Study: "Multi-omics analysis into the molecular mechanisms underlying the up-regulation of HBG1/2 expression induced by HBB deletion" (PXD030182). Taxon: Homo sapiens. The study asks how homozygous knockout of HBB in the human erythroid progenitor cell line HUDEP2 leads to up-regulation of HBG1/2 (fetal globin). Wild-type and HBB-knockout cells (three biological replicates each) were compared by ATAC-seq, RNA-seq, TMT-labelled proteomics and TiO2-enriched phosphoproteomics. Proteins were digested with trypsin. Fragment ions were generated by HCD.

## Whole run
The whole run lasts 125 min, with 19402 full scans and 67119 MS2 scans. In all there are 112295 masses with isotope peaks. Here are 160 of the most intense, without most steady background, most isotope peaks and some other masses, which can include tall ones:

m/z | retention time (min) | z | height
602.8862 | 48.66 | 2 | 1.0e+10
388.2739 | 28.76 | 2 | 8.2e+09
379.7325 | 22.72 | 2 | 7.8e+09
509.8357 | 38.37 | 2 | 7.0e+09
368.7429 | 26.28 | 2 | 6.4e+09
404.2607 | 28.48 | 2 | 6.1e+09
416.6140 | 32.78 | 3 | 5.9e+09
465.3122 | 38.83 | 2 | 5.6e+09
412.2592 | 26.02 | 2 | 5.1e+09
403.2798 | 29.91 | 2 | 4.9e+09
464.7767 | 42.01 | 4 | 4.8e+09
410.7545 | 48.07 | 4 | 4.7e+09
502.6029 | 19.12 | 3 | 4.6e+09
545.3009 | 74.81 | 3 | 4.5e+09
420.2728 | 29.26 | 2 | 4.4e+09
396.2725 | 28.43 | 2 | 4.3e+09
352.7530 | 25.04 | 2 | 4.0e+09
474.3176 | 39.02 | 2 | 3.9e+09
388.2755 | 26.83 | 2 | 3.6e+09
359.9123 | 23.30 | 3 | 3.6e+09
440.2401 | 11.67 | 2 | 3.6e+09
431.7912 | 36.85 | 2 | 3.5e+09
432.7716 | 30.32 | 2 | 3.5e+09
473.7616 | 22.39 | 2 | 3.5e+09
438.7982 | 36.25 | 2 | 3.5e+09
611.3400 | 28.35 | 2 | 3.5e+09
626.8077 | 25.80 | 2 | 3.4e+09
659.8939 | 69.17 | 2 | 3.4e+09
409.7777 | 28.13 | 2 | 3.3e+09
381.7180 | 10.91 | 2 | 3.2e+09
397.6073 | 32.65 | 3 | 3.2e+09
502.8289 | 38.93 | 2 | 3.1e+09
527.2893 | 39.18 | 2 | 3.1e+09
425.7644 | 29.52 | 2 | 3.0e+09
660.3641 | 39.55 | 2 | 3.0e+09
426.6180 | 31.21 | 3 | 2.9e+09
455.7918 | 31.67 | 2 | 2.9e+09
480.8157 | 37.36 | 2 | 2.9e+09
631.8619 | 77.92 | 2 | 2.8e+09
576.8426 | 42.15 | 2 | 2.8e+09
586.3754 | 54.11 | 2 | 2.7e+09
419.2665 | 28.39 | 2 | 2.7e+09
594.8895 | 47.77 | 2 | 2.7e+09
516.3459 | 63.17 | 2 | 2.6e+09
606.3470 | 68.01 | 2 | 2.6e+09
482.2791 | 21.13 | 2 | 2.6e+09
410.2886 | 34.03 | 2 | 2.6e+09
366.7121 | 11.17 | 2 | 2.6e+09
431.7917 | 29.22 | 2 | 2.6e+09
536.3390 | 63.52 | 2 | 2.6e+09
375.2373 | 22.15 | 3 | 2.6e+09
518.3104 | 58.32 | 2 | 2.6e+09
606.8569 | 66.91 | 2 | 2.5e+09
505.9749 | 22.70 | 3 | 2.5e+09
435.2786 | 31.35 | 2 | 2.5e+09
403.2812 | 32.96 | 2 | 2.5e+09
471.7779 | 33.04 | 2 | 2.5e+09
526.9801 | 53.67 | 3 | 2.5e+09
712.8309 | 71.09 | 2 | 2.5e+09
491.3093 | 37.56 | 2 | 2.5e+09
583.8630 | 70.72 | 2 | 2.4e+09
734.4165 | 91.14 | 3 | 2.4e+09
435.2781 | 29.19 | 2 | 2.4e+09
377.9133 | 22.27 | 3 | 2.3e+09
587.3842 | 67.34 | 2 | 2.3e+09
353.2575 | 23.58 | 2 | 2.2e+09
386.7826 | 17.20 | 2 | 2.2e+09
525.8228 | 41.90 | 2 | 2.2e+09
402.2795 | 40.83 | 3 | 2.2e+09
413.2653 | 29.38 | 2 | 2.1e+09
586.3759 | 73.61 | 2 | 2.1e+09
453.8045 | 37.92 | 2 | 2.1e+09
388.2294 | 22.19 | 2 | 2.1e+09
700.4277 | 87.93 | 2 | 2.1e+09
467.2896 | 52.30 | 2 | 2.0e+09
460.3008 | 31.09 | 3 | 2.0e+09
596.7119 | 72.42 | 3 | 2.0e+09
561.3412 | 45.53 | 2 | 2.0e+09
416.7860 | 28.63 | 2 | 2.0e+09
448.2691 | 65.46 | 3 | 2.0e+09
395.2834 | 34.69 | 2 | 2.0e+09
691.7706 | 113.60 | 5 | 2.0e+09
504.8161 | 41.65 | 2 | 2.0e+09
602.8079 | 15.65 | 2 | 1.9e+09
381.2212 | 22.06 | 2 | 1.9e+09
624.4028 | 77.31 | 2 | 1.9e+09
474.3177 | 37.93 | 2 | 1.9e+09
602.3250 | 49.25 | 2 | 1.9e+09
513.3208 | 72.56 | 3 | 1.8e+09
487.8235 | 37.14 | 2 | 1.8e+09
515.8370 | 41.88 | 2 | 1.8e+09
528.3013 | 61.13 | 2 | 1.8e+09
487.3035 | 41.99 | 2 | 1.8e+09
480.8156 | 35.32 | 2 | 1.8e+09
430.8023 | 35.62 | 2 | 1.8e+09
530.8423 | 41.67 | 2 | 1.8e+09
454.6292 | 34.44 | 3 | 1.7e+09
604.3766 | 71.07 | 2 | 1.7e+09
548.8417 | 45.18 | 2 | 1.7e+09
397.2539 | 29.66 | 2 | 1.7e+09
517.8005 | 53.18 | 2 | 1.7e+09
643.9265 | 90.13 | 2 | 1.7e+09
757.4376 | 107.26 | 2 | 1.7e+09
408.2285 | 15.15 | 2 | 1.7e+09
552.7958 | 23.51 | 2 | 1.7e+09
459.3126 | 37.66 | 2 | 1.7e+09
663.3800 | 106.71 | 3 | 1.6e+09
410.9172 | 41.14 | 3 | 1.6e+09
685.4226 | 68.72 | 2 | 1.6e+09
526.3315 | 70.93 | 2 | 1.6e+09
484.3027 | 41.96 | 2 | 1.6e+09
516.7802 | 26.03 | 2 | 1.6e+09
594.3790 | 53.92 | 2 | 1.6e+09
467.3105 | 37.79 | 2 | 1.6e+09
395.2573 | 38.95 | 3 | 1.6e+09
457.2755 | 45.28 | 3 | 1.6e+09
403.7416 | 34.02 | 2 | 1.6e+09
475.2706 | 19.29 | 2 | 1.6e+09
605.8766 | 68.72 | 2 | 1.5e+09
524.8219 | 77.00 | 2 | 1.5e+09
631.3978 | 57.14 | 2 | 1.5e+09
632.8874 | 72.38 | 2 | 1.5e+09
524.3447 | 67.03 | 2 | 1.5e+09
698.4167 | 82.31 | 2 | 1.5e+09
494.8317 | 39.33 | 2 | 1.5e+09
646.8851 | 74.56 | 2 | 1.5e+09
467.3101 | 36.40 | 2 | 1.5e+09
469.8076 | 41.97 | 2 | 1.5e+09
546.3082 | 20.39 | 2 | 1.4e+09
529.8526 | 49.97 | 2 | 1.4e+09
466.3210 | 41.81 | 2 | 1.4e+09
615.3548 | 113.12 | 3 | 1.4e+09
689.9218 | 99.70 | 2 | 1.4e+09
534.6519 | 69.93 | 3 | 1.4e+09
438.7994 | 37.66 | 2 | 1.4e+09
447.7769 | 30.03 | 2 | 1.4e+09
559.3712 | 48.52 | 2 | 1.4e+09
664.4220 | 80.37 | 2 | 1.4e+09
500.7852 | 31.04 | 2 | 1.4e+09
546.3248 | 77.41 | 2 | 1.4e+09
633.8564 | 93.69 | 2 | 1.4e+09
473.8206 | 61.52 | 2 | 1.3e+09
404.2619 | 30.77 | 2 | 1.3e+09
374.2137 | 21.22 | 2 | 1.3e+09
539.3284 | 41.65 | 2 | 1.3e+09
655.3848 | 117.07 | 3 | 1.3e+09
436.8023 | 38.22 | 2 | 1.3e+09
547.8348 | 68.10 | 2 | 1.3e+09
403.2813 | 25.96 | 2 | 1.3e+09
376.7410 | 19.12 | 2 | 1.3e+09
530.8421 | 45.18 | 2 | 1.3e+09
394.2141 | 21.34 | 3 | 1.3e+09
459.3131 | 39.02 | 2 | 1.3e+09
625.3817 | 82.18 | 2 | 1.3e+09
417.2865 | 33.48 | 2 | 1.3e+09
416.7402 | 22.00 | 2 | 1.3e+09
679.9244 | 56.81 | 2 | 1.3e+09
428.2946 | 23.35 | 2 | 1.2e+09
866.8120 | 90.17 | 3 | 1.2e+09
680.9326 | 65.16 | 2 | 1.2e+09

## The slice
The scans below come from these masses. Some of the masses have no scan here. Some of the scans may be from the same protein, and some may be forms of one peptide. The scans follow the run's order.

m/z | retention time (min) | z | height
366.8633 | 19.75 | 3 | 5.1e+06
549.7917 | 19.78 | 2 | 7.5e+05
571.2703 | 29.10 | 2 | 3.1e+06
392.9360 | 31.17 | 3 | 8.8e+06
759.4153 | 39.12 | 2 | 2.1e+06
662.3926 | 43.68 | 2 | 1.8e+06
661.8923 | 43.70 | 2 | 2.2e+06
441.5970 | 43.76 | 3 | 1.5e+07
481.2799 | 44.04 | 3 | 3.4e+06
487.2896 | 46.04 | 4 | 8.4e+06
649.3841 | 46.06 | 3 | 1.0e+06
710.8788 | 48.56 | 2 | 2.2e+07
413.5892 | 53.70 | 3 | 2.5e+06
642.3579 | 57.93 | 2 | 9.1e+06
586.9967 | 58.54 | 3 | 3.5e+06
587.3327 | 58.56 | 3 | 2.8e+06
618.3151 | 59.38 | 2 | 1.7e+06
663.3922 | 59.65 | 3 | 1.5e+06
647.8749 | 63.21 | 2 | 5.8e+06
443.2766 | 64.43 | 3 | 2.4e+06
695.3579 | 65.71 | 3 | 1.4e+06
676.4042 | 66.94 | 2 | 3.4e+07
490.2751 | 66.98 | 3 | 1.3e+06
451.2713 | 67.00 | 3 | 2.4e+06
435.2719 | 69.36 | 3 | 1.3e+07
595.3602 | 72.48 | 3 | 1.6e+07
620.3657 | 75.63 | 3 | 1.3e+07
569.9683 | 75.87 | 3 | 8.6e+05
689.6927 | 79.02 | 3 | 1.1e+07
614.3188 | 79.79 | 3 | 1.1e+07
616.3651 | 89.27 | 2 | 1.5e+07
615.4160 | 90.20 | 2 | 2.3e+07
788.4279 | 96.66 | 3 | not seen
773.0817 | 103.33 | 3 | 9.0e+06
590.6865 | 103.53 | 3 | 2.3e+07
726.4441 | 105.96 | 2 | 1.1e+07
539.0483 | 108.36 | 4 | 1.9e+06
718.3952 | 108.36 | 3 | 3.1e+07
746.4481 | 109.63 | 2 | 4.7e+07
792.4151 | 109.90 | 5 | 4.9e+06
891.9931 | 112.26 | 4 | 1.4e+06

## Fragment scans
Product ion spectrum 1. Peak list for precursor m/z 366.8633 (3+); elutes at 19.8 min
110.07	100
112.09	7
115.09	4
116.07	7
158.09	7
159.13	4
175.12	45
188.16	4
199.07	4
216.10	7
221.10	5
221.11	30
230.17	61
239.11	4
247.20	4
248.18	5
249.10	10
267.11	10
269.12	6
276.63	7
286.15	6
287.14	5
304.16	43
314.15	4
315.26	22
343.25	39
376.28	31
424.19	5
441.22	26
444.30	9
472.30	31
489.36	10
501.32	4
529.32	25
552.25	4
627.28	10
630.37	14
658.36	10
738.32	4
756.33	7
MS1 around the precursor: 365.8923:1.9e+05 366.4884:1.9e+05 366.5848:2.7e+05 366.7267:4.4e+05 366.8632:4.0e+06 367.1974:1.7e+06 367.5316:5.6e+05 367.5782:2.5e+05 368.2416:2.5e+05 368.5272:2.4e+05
Best hit: (+229.16)-LEGEHER
Certainty: confident, 99%
Competing matches: none found
Peak identities: imm. H (110.07), imm. R-NH3 (112.09), y1-NH3 (158.09), y1 (175.12), y3^2+ (221.11), cleaved tag (230.17), internal EH-CO (239.11), internal EH-H2O (249.10), internal EH (267.11), y4-H2O^2+ (276.63), y2-H2O (286.15), y2-NH3 (287.14), y2 (304.16), y5^2+ (314.15), a1 (315.26), b1 (343.25), y3-NH3 (424.19), y3 (441.22), a2 (444.30), b2 (472.30), a3 (501.32), b3 (529.32), y4-H2O (552.25), y5 (627.28), a4 (630.37), b4 (658.36), y6-H2O (738.32), y6 (756.33)

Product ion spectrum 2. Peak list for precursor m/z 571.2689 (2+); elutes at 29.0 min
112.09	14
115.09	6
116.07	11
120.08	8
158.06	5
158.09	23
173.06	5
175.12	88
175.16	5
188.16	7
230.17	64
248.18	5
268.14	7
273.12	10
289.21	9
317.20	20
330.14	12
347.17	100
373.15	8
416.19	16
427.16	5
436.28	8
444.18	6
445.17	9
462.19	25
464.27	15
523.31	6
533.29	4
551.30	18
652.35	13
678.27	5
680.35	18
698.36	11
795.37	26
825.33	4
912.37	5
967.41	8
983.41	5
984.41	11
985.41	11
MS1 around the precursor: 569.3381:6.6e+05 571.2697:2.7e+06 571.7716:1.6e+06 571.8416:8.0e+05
Best hit: (+229.16)-SFSEN(+0.98)GDR
Certainty: confident, 99%
Competing matches: none found
Peak identities: imm. R-NH3 (112.09), imm. F (120.08), y1-NH3 (158.09), internal N(+0.98)G (173.06), y1 (175.12), cleaved tag (230.17), y2-NH3 (273.12), a1 (289.21), b1 (317.20), y3-NH3 (330.14), y3 (347.17), a2 (436.28), y4-H2O (444.18), y4-NH3 (445.17), y4 (462.19), b2 (464.27), a3 (523.31), b3-H2O (533.29), b3 (551.30), a4 (652.35), y6 (678.27), b4 (680.35), b5 (795.37), y7 (825.33), b7 (967.41)

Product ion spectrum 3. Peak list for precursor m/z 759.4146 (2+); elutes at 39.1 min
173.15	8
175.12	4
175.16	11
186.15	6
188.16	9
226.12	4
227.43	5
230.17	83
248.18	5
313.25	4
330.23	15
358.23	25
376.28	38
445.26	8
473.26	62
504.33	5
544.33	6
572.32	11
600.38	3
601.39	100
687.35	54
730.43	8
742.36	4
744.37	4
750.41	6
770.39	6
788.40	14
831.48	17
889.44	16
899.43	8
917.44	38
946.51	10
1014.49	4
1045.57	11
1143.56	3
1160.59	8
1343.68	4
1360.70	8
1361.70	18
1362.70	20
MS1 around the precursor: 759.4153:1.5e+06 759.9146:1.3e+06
Best hit: (+229.16)-QDVDTEPQK(+229.16)
Certainty: confident, 99%
Competing matches: none found
Peak identities: internal PQ (226.12), cleaved tag (230.17), a1 (330.23), b1 (358.23), y1 (376.28), a2 (445.26), b2 (473.26), y2 (504.33), a3 (544.33), b3 (572.32), y3 (601.39), b4 (687.35), y4 (730.43), parent-H2O^2+ (750.41), b5-H2O (770.39), b5 (788.40), y5 (831.48), a6 (889.44), b6-H2O (899.43), b6 (917.44), y6 (946.51), b7 (1014.49), y7 (1045.57), y8 (1160.59)

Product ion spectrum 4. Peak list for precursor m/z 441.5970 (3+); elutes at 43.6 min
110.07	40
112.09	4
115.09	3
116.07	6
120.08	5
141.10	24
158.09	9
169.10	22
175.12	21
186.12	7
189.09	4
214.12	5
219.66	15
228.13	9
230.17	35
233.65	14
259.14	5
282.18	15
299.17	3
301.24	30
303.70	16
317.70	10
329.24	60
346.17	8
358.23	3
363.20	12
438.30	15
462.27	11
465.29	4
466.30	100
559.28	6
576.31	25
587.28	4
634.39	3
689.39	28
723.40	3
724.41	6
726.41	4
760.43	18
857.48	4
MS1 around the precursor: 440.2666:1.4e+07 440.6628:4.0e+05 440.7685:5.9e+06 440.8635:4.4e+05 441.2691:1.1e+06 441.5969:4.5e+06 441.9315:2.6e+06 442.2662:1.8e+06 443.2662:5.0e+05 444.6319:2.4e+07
Best hit: (+229.16)-VHPALNVSTR
Certainty: confident, 99%
Competing matches: none found
Peak identities: imm. H (110.07), imm. R-NH3 (112.09), internal PA-CO (141.10), y1-NH3 (158.09), internal PA (169.10), y1 (175.12), internal NV-CO (186.12), internal ST (189.09), internal NV (214.12), internal LN (228.13), cleaved tag (230.17), b2^2+ (233.65), y2-NH3 (259.14), b3^2+ (282.18), internal ALN (299.17), a1 (301.24), b4^2+ (317.70), b1 (329.24), y3-NH3 (346.17), y3 (363.20), a2 (438.30), y4 (462.27), b2 (466.30), y5-NH3 (559.28), y5 (576.31), b4 (634.39), y6 (689.39), y7 (760.43), y8 (857.48)

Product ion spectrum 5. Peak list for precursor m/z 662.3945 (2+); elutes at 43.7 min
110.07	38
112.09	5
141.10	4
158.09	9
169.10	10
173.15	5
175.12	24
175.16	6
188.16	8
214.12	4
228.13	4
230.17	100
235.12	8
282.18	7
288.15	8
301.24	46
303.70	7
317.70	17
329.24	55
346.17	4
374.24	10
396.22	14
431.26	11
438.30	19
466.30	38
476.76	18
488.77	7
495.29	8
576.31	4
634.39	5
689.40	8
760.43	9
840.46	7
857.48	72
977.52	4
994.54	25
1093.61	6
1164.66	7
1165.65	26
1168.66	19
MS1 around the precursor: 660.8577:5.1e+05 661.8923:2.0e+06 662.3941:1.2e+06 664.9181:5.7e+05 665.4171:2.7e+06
Best hit: (+229.16)-VHPALNVSTR picked at isotope +1
Certainty: confident, 99%
Competing matches: none found
Peak identities: imm. H (110.07), imm. R-NH3 (112.09), internal PA-CO (141.10), y1-NH3 (158.09), internal PA (169.10), y1 (175.12), internal NV (214.12), internal LN (228.13), cleaved tag (230.17), internal HP (235.12), internal PAL (282.18), a1 (301.24), b1 (329.24), y3-NH3 (346.17), b5^2+ (374.24), internal PALN (396.22), b6^2+ (431.26), a2 (438.30), b2 (466.30), y9-H2O^2+ (488.77), internal PALNV (495.29), y5 (576.31), b4 (634.39), y6 (689.40), y7 (760.43), y8-NH3 (840.46), y8 (857.48), y9-NH3 (977.52), y9 (994.54)

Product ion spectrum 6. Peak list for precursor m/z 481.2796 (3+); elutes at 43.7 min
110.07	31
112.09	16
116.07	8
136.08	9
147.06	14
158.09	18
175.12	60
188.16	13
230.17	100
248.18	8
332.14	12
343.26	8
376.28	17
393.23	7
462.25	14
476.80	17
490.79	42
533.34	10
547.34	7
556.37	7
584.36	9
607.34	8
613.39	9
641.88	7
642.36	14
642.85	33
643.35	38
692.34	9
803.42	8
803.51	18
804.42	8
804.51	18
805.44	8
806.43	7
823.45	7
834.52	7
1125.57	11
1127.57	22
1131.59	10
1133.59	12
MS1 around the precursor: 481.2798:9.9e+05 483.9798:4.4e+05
Best hit: [+229.1629]-YK[+229.1629]TELC[+71.0371]R
Certainty: fairly confident, 90%
Competing matches: none found
Peak identities: imm. R-NH3 (112.09), imm. Y (136.08), y1-NH3 (158.09), y1 (175.12), cleaved tag (230.17), y2-NH3 (332.14), b1 (393.23), y3 (462.25), b4^2+ (490.79), b5^2+ (547.34), y5 (692.34), b3-NH3 (834.52)

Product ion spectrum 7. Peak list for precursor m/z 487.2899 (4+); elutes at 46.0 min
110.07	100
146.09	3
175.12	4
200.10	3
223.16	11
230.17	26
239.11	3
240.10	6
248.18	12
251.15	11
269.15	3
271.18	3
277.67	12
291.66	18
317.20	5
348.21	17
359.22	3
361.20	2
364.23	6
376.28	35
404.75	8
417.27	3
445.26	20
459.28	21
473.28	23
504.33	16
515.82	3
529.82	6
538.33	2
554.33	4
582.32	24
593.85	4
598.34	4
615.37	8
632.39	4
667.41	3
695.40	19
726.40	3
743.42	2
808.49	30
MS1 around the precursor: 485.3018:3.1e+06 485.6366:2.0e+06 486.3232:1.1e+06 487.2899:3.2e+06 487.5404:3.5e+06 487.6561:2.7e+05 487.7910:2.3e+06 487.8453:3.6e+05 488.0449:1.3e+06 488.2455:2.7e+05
Best hit: (+229.16)-SQHLLHLQQQQK(+229.16)
Certainty: confident, 99%
Competing matches: none found
Peak identities: imm. H (110.07), internal HL-CO (223.16), cleaved tag (230.17), internal HL (251.15), b3^2+ (291.66), b1 (317.20), b4^2+ (348.21), internal HLL (364.23), y1 (376.28), b5^2+ (404.75), a2 (417.27), b2 (445.26), b6^2+ (473.28), y2 (504.33), b7^2+ (529.82), a3 (554.33), b3 (582.32), b8^2+ (593.85), y3-NH3 (615.37), y3 (632.39), a4 (667.41), b4 (695.40), y4-NH3 (743.42), b5 (808.49)

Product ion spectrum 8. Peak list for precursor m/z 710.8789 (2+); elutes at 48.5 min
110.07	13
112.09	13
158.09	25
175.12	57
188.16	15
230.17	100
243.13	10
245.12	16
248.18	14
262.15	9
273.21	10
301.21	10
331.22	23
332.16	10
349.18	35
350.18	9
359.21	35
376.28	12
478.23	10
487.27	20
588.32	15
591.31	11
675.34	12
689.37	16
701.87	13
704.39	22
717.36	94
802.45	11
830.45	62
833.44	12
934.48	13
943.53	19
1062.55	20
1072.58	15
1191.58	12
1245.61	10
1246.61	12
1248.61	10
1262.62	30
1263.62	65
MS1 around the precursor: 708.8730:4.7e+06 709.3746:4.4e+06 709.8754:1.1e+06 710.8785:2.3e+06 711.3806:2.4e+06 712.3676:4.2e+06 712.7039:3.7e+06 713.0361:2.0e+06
Best hit: (+229.16)-EQTEILESSR
Certainty: confident, 99%
Competing matches: none found
Peak identities: imm. R-NH3 (112.09), y1-NH3 (158.09), y1 (175.12), cleaved tag (230.17), internal EI (243.13), y2-NH3 (245.12), y2 (262.15), a1 (331.22), y3-NH3 (332.16), y3 (349.18), b1 (359.21), y4 (478.23), b2 (487.27), b3 (588.32), y5 (591.31), a4 (689.37), parent-H2O^2+ (701.87), y6 (704.39), b4 (717.36), a5 (802.45), b5 (830.45), y7 (833.44), y8 (934.48), b6 (943.53), y9 (1062.55), b7 (1072.58)

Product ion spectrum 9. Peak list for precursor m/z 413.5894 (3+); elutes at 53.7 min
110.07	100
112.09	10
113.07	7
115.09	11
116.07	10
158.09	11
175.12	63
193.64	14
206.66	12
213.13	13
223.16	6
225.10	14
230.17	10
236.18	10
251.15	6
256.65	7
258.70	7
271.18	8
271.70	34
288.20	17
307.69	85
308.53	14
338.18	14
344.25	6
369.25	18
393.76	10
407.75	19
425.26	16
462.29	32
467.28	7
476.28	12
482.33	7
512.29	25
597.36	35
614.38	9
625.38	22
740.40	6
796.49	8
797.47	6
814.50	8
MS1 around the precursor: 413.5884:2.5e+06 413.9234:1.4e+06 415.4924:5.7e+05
Best hit: (+229.16)-RLDLSHLR
Certainty: confident, 99%
Competing matches: none found
Peak identities: imm. H (110.07), imm. R-NH3 (112.09), y1-NH3 (158.09), y1 (175.12), b1^2+ (193.64), y3^2+ (213.13), internal HL-CO (223.16), internal SH (225.10), cleaved tag (230.17), internal HL (251.15), y4^2+ (256.65), y2-NH3 (271.18), y2 (288.20), b3^2+ (307.69), internal LSH (338.18), b5^2+ (407.75), y3 (425.26), b6-H2O^2+ (467.28), b6^2+ (476.28), b2-NH3 (482.33), y4 (512.29), b3-NH3 (597.36), b3 (614.38), y5 (625.38), y6 (740.40), b5-H2O (796.49), b5-NH3 (797.47), b5 (814.50)

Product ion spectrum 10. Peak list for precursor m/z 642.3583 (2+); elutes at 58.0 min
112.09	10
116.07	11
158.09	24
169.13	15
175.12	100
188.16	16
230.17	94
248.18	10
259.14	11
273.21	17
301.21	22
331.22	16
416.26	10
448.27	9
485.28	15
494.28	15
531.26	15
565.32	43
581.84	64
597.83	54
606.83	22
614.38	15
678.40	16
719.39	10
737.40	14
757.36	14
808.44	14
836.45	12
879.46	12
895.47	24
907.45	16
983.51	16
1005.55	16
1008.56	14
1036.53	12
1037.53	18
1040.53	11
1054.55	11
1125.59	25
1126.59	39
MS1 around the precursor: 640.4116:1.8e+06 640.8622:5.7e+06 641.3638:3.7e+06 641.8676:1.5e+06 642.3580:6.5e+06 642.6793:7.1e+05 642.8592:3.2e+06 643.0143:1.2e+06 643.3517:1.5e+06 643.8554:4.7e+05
Best hit: (+229.16)-AFTTSASLTR
Certainty: fairly confident, 90%
Competing matches: none found
Peak identities: imm. R-NH3 (112.09), y1-NH3 (158.09), y1 (175.12), cleaved tag (230.17), y2-NH3 (259.14), a1 (273.21), b1 (301.21), b2 (448.27), b5-H2O (719.39), b5 (737.40), b6 (808.44), y8 (836.45), b7 (895.47), y9 (983.51), b8 (1008.56)

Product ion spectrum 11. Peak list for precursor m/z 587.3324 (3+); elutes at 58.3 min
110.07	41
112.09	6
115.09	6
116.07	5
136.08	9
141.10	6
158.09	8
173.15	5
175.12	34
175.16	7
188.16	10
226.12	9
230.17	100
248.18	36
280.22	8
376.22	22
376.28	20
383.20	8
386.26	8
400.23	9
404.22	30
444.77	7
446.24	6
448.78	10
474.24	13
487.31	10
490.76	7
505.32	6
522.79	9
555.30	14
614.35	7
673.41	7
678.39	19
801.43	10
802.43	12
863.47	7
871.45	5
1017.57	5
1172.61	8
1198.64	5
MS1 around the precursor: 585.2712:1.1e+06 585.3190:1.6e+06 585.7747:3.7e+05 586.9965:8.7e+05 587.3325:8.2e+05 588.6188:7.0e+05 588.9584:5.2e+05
Best hit: [+229.1629]-C[+71.0371]PLQEMK[+229.1629]PQR picked at isotope +1
Certainty: fairly confident, 90%
Competing matches: none found
Peak identities: imm. R-NH3 (112.09), y1-NH3 (158.09), y1 (175.12), cleaved tag (230.17), a1 (376.22), y3-NH3 (383.20), y3 (400.23), b1 (404.22), y5^2+ (444.77), b3 (614.35), y9^2+ (678.39), b5 (871.45), y6 (1017.57)

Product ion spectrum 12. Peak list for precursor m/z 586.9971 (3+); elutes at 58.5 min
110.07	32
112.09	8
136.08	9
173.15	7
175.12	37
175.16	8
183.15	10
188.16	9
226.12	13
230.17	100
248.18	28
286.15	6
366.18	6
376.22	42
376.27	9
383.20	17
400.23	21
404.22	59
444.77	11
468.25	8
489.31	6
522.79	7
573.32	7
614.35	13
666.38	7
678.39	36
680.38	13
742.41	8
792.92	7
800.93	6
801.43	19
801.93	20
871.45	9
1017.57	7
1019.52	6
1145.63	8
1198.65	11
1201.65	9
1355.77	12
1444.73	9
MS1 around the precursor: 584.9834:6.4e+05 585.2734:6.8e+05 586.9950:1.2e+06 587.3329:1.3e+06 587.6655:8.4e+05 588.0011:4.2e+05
Best hit: [+229.1629]-C[+71.0371]PLQEMK[+229.1629]PQR
Certainty: fairly confident, 90%
Competing matches: none found
Peak identities: imm. R-NH3 (112.09), y1 (175.12), internal PQ (226.12), cleaved tag (230.17), y2-NH3 (286.15), a1 (376.22), y3-NH3 (383.20), y3 (400.23), b1 (404.22), y5^2+ (444.77), internal PLQE (468.25), internal MK[+229.1629] (489.31), y7^2+ (573.32), b3 (614.35), y9^2+ (678.39), b7^2+ (680.38), b4 (742.41), b5 (871.45), y6 (1017.57), y7 (1145.63), y9 (1355.77)

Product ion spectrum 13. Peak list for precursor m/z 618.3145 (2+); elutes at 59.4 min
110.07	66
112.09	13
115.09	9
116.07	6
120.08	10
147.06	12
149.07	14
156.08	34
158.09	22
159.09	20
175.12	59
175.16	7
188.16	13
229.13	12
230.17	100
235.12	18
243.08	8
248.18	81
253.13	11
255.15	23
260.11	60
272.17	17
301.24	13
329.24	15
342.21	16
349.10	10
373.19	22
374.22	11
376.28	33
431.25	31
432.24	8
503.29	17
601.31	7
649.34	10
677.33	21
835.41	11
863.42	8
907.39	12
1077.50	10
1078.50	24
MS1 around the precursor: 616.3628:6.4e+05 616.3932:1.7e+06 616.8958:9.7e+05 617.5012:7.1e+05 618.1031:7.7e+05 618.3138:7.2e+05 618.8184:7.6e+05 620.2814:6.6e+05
Best hit: [+229.1629]-VC[+71.0371]C[+71.0371]WTPR
Certainty: fairly confident, 90%
Competing matches: none found
Peak identities: imm. R-NH3 (112.09), y1-NH3 (158.09), imm. W (159.09), y1 (175.12), cleaved tag (230.17), y2-NH3 (255.15), y2 (272.17), a1 (301.24), b1 (329.24), b2 (503.29), a3 (649.34), b3 (677.33), a4 (835.41), b4 (863.42), y6 (907.39)

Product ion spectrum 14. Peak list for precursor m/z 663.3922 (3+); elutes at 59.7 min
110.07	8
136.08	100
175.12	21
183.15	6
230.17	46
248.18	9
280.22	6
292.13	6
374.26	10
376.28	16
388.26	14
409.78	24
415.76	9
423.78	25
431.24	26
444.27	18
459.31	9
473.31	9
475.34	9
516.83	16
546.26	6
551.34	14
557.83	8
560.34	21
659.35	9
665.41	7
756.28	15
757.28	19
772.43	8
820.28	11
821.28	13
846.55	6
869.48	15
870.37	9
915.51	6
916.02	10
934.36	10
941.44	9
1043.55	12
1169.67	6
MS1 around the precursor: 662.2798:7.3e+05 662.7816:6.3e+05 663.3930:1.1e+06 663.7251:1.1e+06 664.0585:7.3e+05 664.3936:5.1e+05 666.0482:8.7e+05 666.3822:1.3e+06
Best hit: (+229.16)-K(+229.16)TSAVSSPLLDQQR
Certainty: confident, 99%
Competing matches: none found
Peak identities: y1 (175.12), cleaved tag (230.17), b3^2+ (388.26), b4^2+ (423.78), y3 (431.24), b5^2+ (473.31), b6^2+ (516.83), y4 (546.26), b7-H2O^2+ (551.34), b7^2+ (560.34), y5 (659.35), b9^2+ (665.41), y6 (772.43), b4 (846.55), y7 (869.48), y9 (1043.55)

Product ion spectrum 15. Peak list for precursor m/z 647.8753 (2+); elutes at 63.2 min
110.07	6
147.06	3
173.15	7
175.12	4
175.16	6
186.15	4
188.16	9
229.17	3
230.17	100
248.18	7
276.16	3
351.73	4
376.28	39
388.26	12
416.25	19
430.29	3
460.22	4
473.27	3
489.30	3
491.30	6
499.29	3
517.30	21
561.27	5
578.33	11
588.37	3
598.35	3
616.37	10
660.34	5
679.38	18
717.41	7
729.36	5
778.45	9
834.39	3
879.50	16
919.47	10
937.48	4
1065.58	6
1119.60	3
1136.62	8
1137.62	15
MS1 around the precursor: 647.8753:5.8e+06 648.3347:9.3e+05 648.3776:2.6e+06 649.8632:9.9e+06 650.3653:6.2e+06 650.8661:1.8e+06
Best hit: (+229.16)-WTVTSDK(+229.16)
Certainty: confident, 99%
Competing matches: none found
Peak identities: cleaved tag (230.17), y1 (376.28), a1 (388.26), b1 (416.25), a2 (489.30), y2 (491.30), b2-H2O (499.29), b2 (517.30), y3 (578.33), a3 (588.37), b3-H2O (598.35), b3 (616.37), y4 (679.38), b4 (717.41), y5 (778.45), y6 (879.50), b6 (919.47)

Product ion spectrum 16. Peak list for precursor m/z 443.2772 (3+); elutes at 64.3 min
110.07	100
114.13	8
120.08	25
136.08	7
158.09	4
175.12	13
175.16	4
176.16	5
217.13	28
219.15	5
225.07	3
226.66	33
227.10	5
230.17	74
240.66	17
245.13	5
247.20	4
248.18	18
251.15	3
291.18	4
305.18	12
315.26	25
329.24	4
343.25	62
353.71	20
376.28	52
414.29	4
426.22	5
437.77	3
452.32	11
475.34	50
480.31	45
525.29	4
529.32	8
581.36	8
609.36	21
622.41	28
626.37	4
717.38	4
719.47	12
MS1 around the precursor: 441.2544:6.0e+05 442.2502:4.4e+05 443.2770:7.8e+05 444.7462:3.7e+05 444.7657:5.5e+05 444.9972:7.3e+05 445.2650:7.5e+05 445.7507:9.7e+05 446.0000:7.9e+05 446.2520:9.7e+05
Best hit: (+229.16)-LHEPFVK(+229.16)
Certainty: confident, 99%
Competing matches: none found
Peak identities: imm. H (110.07), imm. F (120.08), internal PF-CO (217.13), internal EP (227.10), cleaved tag (230.17), b2^2+ (240.66), internal PF (245.13), b3^2+ (305.18), a1 (315.26), b1 (343.25), b4^2+ (353.71), y1 (376.28), a2 (452.32), y2 (475.34), b2 (480.31), a3 (581.36), b3 (609.36), y3 (622.41), y4 (719.47)

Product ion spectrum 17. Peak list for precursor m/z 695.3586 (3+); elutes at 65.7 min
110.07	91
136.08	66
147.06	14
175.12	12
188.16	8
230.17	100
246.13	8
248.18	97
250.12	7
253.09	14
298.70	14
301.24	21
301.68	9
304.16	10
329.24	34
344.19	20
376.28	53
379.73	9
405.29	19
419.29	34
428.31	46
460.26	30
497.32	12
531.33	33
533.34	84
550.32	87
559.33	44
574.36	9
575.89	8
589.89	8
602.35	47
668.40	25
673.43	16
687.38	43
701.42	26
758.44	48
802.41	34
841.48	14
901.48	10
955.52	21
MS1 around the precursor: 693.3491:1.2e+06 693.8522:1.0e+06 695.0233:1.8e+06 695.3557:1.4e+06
Best hit: [+229.1629]-VVC[+71.0371]VGM[+15.9949]NYVDHC[+71.0371]K[+229.1629] picked at isotope +1
Certainty: fairly confident, 90%
Competing matches: none found
Peak identities: imm. H (110.07), imm. Y (136.08), cleaved tag (230.17), internal DH (253.09), a1 (301.24), b1 (329.24), y3^2+ (344.19), y1 (376.28), b2 (428.31), y2 (550.32), a3 (574.36), b3 (602.35), a4 (673.43), y3 (687.38), b4 (701.42), b5 (758.44), y4 (802.41), b6-CH4SO (841.48), y5 (901.48), b7-CH4SO (955.52)

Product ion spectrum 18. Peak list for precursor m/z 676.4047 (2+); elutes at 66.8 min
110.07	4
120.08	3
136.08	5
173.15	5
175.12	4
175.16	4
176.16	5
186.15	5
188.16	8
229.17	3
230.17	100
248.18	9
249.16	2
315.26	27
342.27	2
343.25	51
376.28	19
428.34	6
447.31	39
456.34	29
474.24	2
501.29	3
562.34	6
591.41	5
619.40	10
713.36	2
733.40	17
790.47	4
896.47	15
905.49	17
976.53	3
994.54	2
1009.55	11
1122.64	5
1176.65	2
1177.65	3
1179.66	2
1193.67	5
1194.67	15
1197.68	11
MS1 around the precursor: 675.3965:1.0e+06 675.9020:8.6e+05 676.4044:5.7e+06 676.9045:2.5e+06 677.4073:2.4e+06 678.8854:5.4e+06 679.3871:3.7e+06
Best hit: (+229.16)-LLYGNDAK(+229.16)
Certainty: confident, 99%
Competing matches: none found
Peak identities: imm. Y (136.08), cleaved tag (230.17), a1 (315.26), b1 (343.25), y1 (376.28), a2 (428.34), y2 (447.31), b2 (456.34), y3 (562.34), a3 (591.41), b3 (619.40), y5 (733.40), b5 (790.47), y6 (896.47), b6 (905.49), b7 (976.53), y7 (1009.55)

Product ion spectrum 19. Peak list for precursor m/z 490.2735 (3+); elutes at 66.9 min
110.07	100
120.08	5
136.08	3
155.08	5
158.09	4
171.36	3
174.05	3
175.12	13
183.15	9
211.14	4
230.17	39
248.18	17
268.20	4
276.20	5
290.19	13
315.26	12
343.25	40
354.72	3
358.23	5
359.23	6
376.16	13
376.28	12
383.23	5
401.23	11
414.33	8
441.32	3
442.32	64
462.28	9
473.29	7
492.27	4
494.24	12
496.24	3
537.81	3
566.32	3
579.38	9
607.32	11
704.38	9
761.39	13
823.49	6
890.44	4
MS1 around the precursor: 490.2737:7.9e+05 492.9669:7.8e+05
Best hit: (+229.16)-LVHEGPLTW(+31.99)R
Certainty: fairly confident, 90%
Competing matches: none found
Peak identities: imm. H (110.07), internal GP (155.08), y1-NH3 (158.09), y1 (175.12), internal PL-CO (183.15), internal PL (211.14), cleaved tag (230.17), b3^2+ (290.19), a1 (315.26), b1 (343.25), b4^2+ (354.72), y2-NH3 (376.16), b5^2+ (383.23), a2 (414.33), b2 (442.32), y3 (494.24), b3 (579.38), y4 (607.32), y5 (704.38), y6 (761.39), y7 (890.44)

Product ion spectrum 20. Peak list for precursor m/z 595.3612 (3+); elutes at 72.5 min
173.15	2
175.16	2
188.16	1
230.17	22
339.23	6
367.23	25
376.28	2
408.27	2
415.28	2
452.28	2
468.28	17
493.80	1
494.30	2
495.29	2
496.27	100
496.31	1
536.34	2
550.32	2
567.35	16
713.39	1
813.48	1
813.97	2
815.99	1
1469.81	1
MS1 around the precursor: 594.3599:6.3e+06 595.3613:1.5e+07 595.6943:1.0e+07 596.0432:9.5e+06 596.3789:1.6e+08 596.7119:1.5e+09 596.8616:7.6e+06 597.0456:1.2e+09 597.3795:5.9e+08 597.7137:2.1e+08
Best hit: [+229.1629]-LK[+229.1629]ELEYC[+71.0371]K[+229.1629]
Certainty: fairly confident, 90%
Competing matches: none found
Peak identities: cleaved tag (230.17), y1 (376.28), b3^2+ (415.28), b5^2+ (536.34), y2 (550.32), y3 (713.39)

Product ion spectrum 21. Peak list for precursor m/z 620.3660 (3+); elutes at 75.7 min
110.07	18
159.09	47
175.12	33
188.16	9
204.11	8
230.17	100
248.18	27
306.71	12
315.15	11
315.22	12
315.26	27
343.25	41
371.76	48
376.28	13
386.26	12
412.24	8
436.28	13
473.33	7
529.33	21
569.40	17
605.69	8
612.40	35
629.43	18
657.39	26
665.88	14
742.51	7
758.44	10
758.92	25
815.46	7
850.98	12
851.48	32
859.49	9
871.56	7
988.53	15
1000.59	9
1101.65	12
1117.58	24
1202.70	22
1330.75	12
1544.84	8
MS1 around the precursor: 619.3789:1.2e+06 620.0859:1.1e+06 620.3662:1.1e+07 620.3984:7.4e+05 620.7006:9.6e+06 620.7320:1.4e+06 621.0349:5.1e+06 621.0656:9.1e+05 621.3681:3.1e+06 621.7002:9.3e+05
Best hit: (+229.16)-LWQTTEEIPK(+229.16)R
Certainty: confident, 99%
Competing matches: none found
Peak identities: imm. W (159.09), y1 (175.12), cleaved tag (230.17), y3-NH3^2+ (306.71), internal WQ (315.15), y3^2+ (315.22), a1 (315.26), b1 (343.25), y4^2+ (371.76), y5^2+ (436.28), b2 (529.33), y3-NH3 (612.40), y3 (629.43), b3 (657.39), y9^2+ (665.88), y4 (742.51), b4 (758.44), y10^2+ (758.92), b5 (859.49), y5 (871.56), b6 (988.53), y6 (1000.59), y7 (1101.65), b7 (1117.58), y8 (1202.70), y9 (1330.75)

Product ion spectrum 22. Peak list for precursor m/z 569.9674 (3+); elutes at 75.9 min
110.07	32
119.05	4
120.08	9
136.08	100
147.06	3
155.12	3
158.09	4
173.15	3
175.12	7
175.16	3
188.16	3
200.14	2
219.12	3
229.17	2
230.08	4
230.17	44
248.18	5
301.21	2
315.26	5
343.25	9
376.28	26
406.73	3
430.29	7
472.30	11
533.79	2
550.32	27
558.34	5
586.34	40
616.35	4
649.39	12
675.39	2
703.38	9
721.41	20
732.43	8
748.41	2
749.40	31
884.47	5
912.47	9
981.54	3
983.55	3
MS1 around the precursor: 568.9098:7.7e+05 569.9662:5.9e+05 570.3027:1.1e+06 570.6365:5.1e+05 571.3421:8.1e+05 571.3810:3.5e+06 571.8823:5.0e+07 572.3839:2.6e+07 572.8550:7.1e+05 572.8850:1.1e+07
Best hit: [+229.1629]-LENYYM[+15.9949]VC[+71.0371]K[+229.1629]
Certainty: fairly confident, 90%
Competing matches: none found
Peak identities: imm. Y (136.08), cleaved tag (230.17), a1 (315.26), b1 (343.25), y1 (376.28), b2 (472.30), y2 (550.32), a3 (558.34), b3 (586.34), y3 (649.39), a4 (721.41), y4-CH4SO (732.43), b4 (749.40), a5 (884.47), b5 (912.47)

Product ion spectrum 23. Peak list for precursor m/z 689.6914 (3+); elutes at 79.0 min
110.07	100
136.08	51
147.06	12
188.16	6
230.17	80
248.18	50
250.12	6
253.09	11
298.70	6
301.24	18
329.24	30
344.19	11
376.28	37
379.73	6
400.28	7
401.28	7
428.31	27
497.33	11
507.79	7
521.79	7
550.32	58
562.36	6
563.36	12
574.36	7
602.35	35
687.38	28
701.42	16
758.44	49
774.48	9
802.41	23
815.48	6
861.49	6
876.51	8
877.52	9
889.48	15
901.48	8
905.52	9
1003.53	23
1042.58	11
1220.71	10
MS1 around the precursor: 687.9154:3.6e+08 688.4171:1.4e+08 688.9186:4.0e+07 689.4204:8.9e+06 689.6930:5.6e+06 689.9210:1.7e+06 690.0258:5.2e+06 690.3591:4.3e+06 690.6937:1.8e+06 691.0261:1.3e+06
Best hit: [+229.1629]-VVC[+71.0371]VGMNYVDHC[+71.0371]K[+229.1629]
Certainty: fairly confident, 90%
Competing matches: none found
Peak identities: imm. H (110.07), imm. Y (136.08), cleaved tag (230.17), internal DH (253.09), a1 (301.24), b1 (329.24), y3^2+ (344.19), y1 (376.28), b2 (428.31), y2 (550.32), a3 (574.36), b3 (602.35), y3 (687.38), b4 (701.42), b5 (758.44), y4 (802.41), a6 (861.49), b6 (889.48), y5 (901.48), b7 (1003.53)

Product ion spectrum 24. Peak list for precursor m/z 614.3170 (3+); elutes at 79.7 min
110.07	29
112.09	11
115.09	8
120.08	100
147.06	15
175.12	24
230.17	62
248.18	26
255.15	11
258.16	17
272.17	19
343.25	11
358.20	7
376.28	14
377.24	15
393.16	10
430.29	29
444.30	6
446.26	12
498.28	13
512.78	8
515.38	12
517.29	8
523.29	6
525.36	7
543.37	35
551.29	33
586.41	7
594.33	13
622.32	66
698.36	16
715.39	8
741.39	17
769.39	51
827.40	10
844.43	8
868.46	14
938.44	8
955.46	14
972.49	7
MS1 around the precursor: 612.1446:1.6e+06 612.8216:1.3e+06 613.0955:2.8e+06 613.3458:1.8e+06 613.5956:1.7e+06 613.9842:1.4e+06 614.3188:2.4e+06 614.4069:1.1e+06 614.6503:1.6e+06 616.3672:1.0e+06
Best hit: [+229.1629]-FC[+71.0371]AFVQEAESRPR picked at isotope +1
Certainty: fairly confident, 90%
Competing matches: none found
Peak identities: imm. R-NH3 (112.09), imm. F (120.08), y1 (175.12), cleaved tag (230.17), y2-NH3 (255.15), y4^2+ (258.16), y2 (272.17), y6^2+ (358.20), b1 (377.24), internal C[+71.0371]AF (393.16), y4-NH3 (498.28), a2 (523.29), b2 (551.29), a3 (594.33), b3 (622.32), y6-NH3 (698.36), y6 (715.39), a4 (741.39), b4 (769.39), y7-NH3 (827.40), y7 (844.43), b5 (868.46), y8-NH3 (955.46), y8 (972.49)

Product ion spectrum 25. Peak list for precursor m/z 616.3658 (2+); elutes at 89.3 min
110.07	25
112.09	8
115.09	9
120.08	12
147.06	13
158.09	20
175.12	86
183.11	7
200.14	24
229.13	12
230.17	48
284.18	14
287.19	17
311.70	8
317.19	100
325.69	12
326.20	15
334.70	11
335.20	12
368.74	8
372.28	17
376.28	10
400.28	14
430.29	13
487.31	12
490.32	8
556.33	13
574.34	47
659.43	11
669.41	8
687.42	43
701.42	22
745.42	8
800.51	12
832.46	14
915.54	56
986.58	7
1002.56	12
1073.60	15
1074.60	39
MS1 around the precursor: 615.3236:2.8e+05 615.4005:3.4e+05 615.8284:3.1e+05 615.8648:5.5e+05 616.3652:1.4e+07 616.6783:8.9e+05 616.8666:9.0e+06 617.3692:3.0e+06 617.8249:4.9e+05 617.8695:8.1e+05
Best hit: (+229.16)-GLSSILDAAR
Certainty: confident, 99%
Competing matches: none found
Peak identities: imm. R-NH3 (112.09), y1-NH3 (158.09), y1 (175.12), y2-NH3 (229.13), cleaved tag (230.17), b1 (287.19), y3 (317.19), a2 (372.28), b2 (400.28), b3 (487.31), b4-H2O (556.33), b4 (574.34), a5 (659.43), b5-H2O (669.41), b5 (687.42), y7 (745.42), b6 (800.51), y8 (832.46), b7 (915.54), b8 (986.58)

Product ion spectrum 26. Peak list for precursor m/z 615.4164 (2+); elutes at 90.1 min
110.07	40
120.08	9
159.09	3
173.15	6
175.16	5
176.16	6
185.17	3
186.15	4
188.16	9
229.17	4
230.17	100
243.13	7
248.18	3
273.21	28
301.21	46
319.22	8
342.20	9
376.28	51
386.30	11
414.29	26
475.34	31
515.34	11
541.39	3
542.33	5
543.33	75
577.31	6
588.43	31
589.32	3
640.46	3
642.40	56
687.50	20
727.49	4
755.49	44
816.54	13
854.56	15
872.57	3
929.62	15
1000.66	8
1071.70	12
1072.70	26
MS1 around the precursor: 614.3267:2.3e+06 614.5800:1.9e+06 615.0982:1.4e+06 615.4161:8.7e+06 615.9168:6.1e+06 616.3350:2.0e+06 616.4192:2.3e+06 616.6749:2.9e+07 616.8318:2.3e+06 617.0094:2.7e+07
Best hit: (+229.16)-ALEVLVK(+229.16)
Certainty: confident, 99%
Competing matches: none found
Peak identities: cleaved tag (230.17), internal LE (243.13), a1 (273.21), b1 (301.21), internal LEV (342.20), y1 (376.28), a2 (386.30), b2 (414.29), y2 (475.34), a3 (515.34), b3 (543.33), y3 (588.43), b4 (642.40), y4 (687.50), a5 (727.49), b5 (755.49), y5 (816.54), b6 (854.56), y6 (929.62)

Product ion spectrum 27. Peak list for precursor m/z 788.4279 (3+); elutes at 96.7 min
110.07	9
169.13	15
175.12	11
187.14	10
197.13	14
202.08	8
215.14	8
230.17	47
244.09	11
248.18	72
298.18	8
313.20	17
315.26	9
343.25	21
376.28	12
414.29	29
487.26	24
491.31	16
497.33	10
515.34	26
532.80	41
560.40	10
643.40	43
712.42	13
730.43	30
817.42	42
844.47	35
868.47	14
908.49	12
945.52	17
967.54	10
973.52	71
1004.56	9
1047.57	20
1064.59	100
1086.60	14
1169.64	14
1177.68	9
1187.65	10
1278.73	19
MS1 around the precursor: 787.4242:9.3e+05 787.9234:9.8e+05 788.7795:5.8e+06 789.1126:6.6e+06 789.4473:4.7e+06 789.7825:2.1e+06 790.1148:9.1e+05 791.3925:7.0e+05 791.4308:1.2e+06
Best hit: unidentified

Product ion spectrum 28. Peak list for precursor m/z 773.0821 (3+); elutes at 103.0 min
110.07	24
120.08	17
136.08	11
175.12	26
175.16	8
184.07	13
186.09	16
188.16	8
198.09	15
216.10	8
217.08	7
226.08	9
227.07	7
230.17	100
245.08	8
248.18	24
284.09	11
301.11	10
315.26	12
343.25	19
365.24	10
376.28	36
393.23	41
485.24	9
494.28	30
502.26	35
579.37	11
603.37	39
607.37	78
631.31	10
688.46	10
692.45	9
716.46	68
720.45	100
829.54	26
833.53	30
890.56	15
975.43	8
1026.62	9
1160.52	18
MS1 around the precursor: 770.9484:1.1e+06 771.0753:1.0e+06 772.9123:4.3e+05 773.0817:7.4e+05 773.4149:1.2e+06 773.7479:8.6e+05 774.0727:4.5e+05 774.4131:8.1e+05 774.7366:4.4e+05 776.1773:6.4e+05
Best hit: (+229.16)-YPLLLQSIGQNTEEPTER
Certainty: confident, 99%
Competing matches: none found
Peak identities: imm. Y (136.08), y1 (175.12), cleaved tag (230.17), a1 (365.24), b1 (393.23), y4-NH3 (485.24), y4 (502.26), b3 (603.37), y5 (631.31), a4 (688.46), b4 (716.46), b5 (829.54), y8 (975.43), b7-H2O (1026.62), y10 (1160.52)

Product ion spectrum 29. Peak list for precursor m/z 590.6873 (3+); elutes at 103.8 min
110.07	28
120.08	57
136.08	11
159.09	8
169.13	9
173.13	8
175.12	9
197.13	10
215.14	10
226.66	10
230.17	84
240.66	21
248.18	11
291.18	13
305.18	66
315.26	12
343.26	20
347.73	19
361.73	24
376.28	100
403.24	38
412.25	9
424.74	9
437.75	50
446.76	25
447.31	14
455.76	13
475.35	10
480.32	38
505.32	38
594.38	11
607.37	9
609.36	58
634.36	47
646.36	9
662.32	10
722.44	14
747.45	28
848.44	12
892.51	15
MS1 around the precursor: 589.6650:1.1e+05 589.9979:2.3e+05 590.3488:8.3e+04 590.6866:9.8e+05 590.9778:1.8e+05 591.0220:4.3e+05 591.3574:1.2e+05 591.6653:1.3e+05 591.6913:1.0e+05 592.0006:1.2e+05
Best hit: (+229.16)-LHELTSLLEEK(+229.16)
Certainty: confident, 99%
Competing matches: none found
Peak identities: imm. H (110.07), internal LT-H2O (197.13), internal LT (215.14), cleaved tag (230.17), b2^2+ (240.66), b3^2+ (305.18), a1 (315.26), b1 (343.26), b4^2+ (361.73), y1 (376.28), b5-H2O^2+ (403.24), b5^2+ (412.25), b6-H2O^2+ (446.76), b6^2+ (455.76), b2 (480.32), y2 (505.32), b3 (609.36), y3 (634.36), b4 (722.44), y4 (747.45), b6-H2O (892.51)

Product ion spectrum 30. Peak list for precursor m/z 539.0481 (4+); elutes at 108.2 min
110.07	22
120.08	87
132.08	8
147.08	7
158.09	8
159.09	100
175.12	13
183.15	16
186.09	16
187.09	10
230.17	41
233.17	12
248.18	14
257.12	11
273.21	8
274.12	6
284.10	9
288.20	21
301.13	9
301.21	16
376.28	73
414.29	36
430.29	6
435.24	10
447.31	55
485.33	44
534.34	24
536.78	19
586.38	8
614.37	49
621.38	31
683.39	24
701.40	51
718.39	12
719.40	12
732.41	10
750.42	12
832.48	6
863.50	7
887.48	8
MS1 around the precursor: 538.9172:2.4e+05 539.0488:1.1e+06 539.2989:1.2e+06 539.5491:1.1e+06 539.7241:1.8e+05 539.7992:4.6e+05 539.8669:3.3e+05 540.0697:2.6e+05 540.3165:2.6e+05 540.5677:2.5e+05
Best hit: (+229.16)-ALAESWNAAFLESSAK(+229.16)
Certainty: confident, 99%
Competing matches: none found
Peak identities: imm. F (120.08), internal NA-CO (158.09), imm. W (159.09), internal NA (186.09), cleaved tag (230.17), internal NAA (257.12), a1 (273.21), internal SW (274.12), internal WN (301.13), b1 (301.21), y1 (376.28), b2 (414.29), y2-NH3 (430.29), y2 (447.31), b3 (485.33), y3 (534.34), a4 (586.38), b4 (614.37), y4 (621.38), b5-H2O (683.39), b5 (701.40), parent^3+ (718.39), y5-H2O (732.41), y5 (750.42), y6 (863.50), b6 (887.48)

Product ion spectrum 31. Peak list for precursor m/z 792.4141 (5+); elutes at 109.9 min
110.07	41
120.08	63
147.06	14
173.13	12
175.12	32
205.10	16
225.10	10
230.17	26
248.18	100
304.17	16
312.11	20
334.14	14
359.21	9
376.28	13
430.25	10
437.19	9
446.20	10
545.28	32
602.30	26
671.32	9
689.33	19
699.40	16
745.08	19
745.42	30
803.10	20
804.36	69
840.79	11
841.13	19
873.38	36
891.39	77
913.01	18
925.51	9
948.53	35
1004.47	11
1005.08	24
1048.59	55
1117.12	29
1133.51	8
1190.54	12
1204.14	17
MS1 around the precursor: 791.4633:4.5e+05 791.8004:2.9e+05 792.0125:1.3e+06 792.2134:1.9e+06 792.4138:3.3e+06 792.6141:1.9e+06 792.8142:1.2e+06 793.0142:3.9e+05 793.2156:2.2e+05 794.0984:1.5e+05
Best hit: no confident match

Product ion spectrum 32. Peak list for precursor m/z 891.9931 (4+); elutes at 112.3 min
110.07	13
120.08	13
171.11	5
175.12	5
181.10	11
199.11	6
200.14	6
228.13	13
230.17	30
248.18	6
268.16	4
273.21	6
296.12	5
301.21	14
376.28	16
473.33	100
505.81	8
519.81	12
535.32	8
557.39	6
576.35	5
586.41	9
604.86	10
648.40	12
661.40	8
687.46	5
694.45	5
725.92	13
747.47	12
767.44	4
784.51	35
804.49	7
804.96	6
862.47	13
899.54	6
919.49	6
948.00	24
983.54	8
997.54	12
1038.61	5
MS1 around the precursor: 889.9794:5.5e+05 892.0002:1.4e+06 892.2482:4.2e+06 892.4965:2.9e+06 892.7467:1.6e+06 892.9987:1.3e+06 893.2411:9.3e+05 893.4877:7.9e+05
Best hit: (+229.16)-APHLVGPHLGLETGN(+0.98)GGGVINLNAFDPTLPK(+229.16)
Certainty: confident, 98%
Competing matches: none found
Peak identities: imm. H (110.07), imm. F (120.08), internal LG (171.11), internal PT-H2O (181.10), internal PT (199.11), internal IN-CO (200.14), internal IN (228.13), cleaved tag (230.17), b3^2+ (268.16), a1 (273.21), b1 (301.21), y1 (376.28), y2 (473.33), b8^2+ (519.81), b3 (535.32), b9^2+ (576.35), y3 (586.41), b10^2+ (604.86), b4 (648.40), b11^2+ (661.40), y4 (687.46), b12^2+ (725.92), b5 (747.47), b13-H2O^2+ (767.44), y5 (784.51), b6 (804.49), b14^2+ (804.96), b15^2+ (862.47), y6 (899.54), b17^2+ (919.49), b18^2+ (948.00), b19^2+ (997.54), b8 (1038.61)

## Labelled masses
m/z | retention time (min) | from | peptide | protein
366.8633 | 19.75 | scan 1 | (+229.16)-LEGEHER | ZC3H13
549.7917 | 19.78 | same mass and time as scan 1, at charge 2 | (+229.16)-LEGEHER | ZC3H13
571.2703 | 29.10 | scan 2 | (+229.16)-SFSEN(+0.98)GDR | ZFP36L2
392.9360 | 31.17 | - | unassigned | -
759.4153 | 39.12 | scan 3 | (+229.16)-QDVDTEPQK(+229.16) | ZC3H13
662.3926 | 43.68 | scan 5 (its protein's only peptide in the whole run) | (+229.16)-VHPALNVSTR picked at isotope +1 | PGGT1B (rests on one peptide)
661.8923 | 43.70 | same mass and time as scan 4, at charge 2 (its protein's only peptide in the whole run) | (+229.16)-VHPALNVSTR | PGGT1B (rests on one peptide)
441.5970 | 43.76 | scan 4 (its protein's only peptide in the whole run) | (+229.16)-VHPALNVSTR | PGGT1B (rests on one peptide)
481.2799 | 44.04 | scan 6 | [+229.1629]-YK[+229.1629]TELC[+71.0371]R | ZFP36L2 (or a close relative)
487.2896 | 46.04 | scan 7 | (+229.16)-SQHLLHLQQQQK(+229.16) | ZFP36L2
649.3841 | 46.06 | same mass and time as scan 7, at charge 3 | (+229.16)-SQHLLHLQQQQK(+229.16) | ZFP36L2
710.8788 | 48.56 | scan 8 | (+229.16)-EQTEILESSR | ZC3H13
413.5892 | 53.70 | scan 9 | (+229.16)-RLDLSHLR | ARHGEF1
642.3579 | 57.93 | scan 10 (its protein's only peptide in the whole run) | (+229.16)-AFTTSASLTR | ZNF317 (rests on one peptide)
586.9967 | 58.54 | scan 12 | [+229.1629]-C[+71.0371]PLQEMK[+229.1629]PQR | DDX55
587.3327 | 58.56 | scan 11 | [+229.1629]-C[+71.0371]PLQEMK[+229.1629]PQR picked at isotope +1 | DDX55
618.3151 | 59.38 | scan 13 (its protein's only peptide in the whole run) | [+229.1629]-VC[+71.0371]C[+71.0371]WTPR | ICAM4 (rests on one peptide)
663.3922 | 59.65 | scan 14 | (+229.16)-K(+229.16)TSAVSSPLLDQQR | ZC3H13
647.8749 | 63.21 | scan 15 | (+229.16)-WTVTSDK(+229.16) | NDUFAF1
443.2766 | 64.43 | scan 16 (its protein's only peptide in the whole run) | (+229.16)-LHEPFVK(+229.16) | CCDC138 (rests on one peptide)
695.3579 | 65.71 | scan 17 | [+229.1629]-VVC[+71.0371]VGM[+15.9949]NYVDHC[+71.0371]K[+229.1629] picked at isotope +1 | FAHD2B (or a close relative)
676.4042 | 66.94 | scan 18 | (+229.16)-LLYGNDAK(+229.16) | MRPL37
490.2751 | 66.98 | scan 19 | (+229.16)-LVHEGPLTW(+31.99)R | ARHGEF1
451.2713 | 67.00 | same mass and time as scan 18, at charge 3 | (+229.16)-LLYGNDAK(+229.16) | MRPL37
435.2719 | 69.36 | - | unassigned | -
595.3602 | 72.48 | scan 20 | [+229.1629]-LK[+229.1629]ELEYC[+71.0371]K[+229.1629] | POF1B
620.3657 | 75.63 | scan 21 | (+229.16)-LWQTTEEIPK(+229.16)R | MRPL37
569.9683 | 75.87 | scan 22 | [+229.1629]-LENYYM[+15.9949]VC[+71.0371]K[+229.1629] | DDX55
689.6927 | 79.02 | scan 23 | [+229.1629]-VVC[+71.0371]VGMNYVDHC[+71.0371]K[+229.1629] | FAHD2B (or a close relative)
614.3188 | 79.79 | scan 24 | [+229.1629]-FC[+71.0371]AFVQEAESRPR picked at isotope +1 | ARHGEF1
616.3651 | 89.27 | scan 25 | (+229.16)-GLSSILDAAR | ARHGEF1
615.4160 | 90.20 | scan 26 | (+229.16)-ALEVLVK(+229.16) | DDX55
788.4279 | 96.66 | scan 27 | unassigned | -
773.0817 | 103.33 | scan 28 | (+229.16)-YPLLLQSIGQNTEEPTER | ARHGEF1
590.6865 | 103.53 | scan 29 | (+229.16)-LHELTSLLEEK(+229.16) | POF1B
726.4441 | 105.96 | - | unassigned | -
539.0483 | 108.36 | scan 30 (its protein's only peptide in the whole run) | (+229.16)-ALAESWNAAFLESSAK(+229.16) | RHEB (rests on one peptide)
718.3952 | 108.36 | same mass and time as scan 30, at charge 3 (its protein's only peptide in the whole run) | (+229.16)-ALAESWNAAFLESSAK(+229.16) | RHEB (rests on one peptide)
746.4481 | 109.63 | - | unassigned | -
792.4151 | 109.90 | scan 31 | unassigned | -
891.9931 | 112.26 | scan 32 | (+229.16)-APHLVGPHLGLETGN(+0.98)GGGVINLNAFDPTLPK(+229.16) | FAHD2B (or a close relative)

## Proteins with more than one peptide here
- Scans 1, 3, 8 and 14: 4 peptides of Zinc finger CCCH domain-containing protein 13 (ZC3H13, Q5T200). These scans cover residues 94-102, 236-249, 922-931 and 1394-1400 of its 1668 residues.
- Scans 2, 6 and 7: 3 peptides of mRNA decay activator protein ZFP36L2 (ZFP36L2, P47974). These scans cover residues 123-142 and 154-160 of its 494 residues. 1 of the peptides could also come from a close relative.
- Scans 9, 19, 24, 25 and 28: 5 peptides of Rho guanine nucleotide exchange factor 1 (ARHGEF1, Q92888). These scans cover residues 264-273, 536-548, 568-585, 621-628 and 648-657 of its 912 residues.
- Scans 11, 12, 22 and 26: 3 peptides of ATP-dependent RNA helicase DDX55 (DDX55, Q8NHQ9). These scans cover residues 242-250, 286-292 and 389-398 of its 600 residues.
- Scans 17, 23 and 32: 2 peptides of Oxaloacetate tautomerase FAHD2B, mitochondrial (FAHD2B, Q6P2I3). These scans cover residues 34-64 and 108-120 of its 314 residues. Each could also come from a close relative.
- Scans 18 and 21: 2 peptides of Large ribosomal subunit protein mL37 (MRPL37, Q9BZE1). These scans cover residues 163-173 and 327-334 of its 423 residues.
- Scans 20 and 29: 2 peptides of Protein POF1B (POF1B, Q8WVV4). These scans cover residues 419-426 and 503-513 of its 589 residues.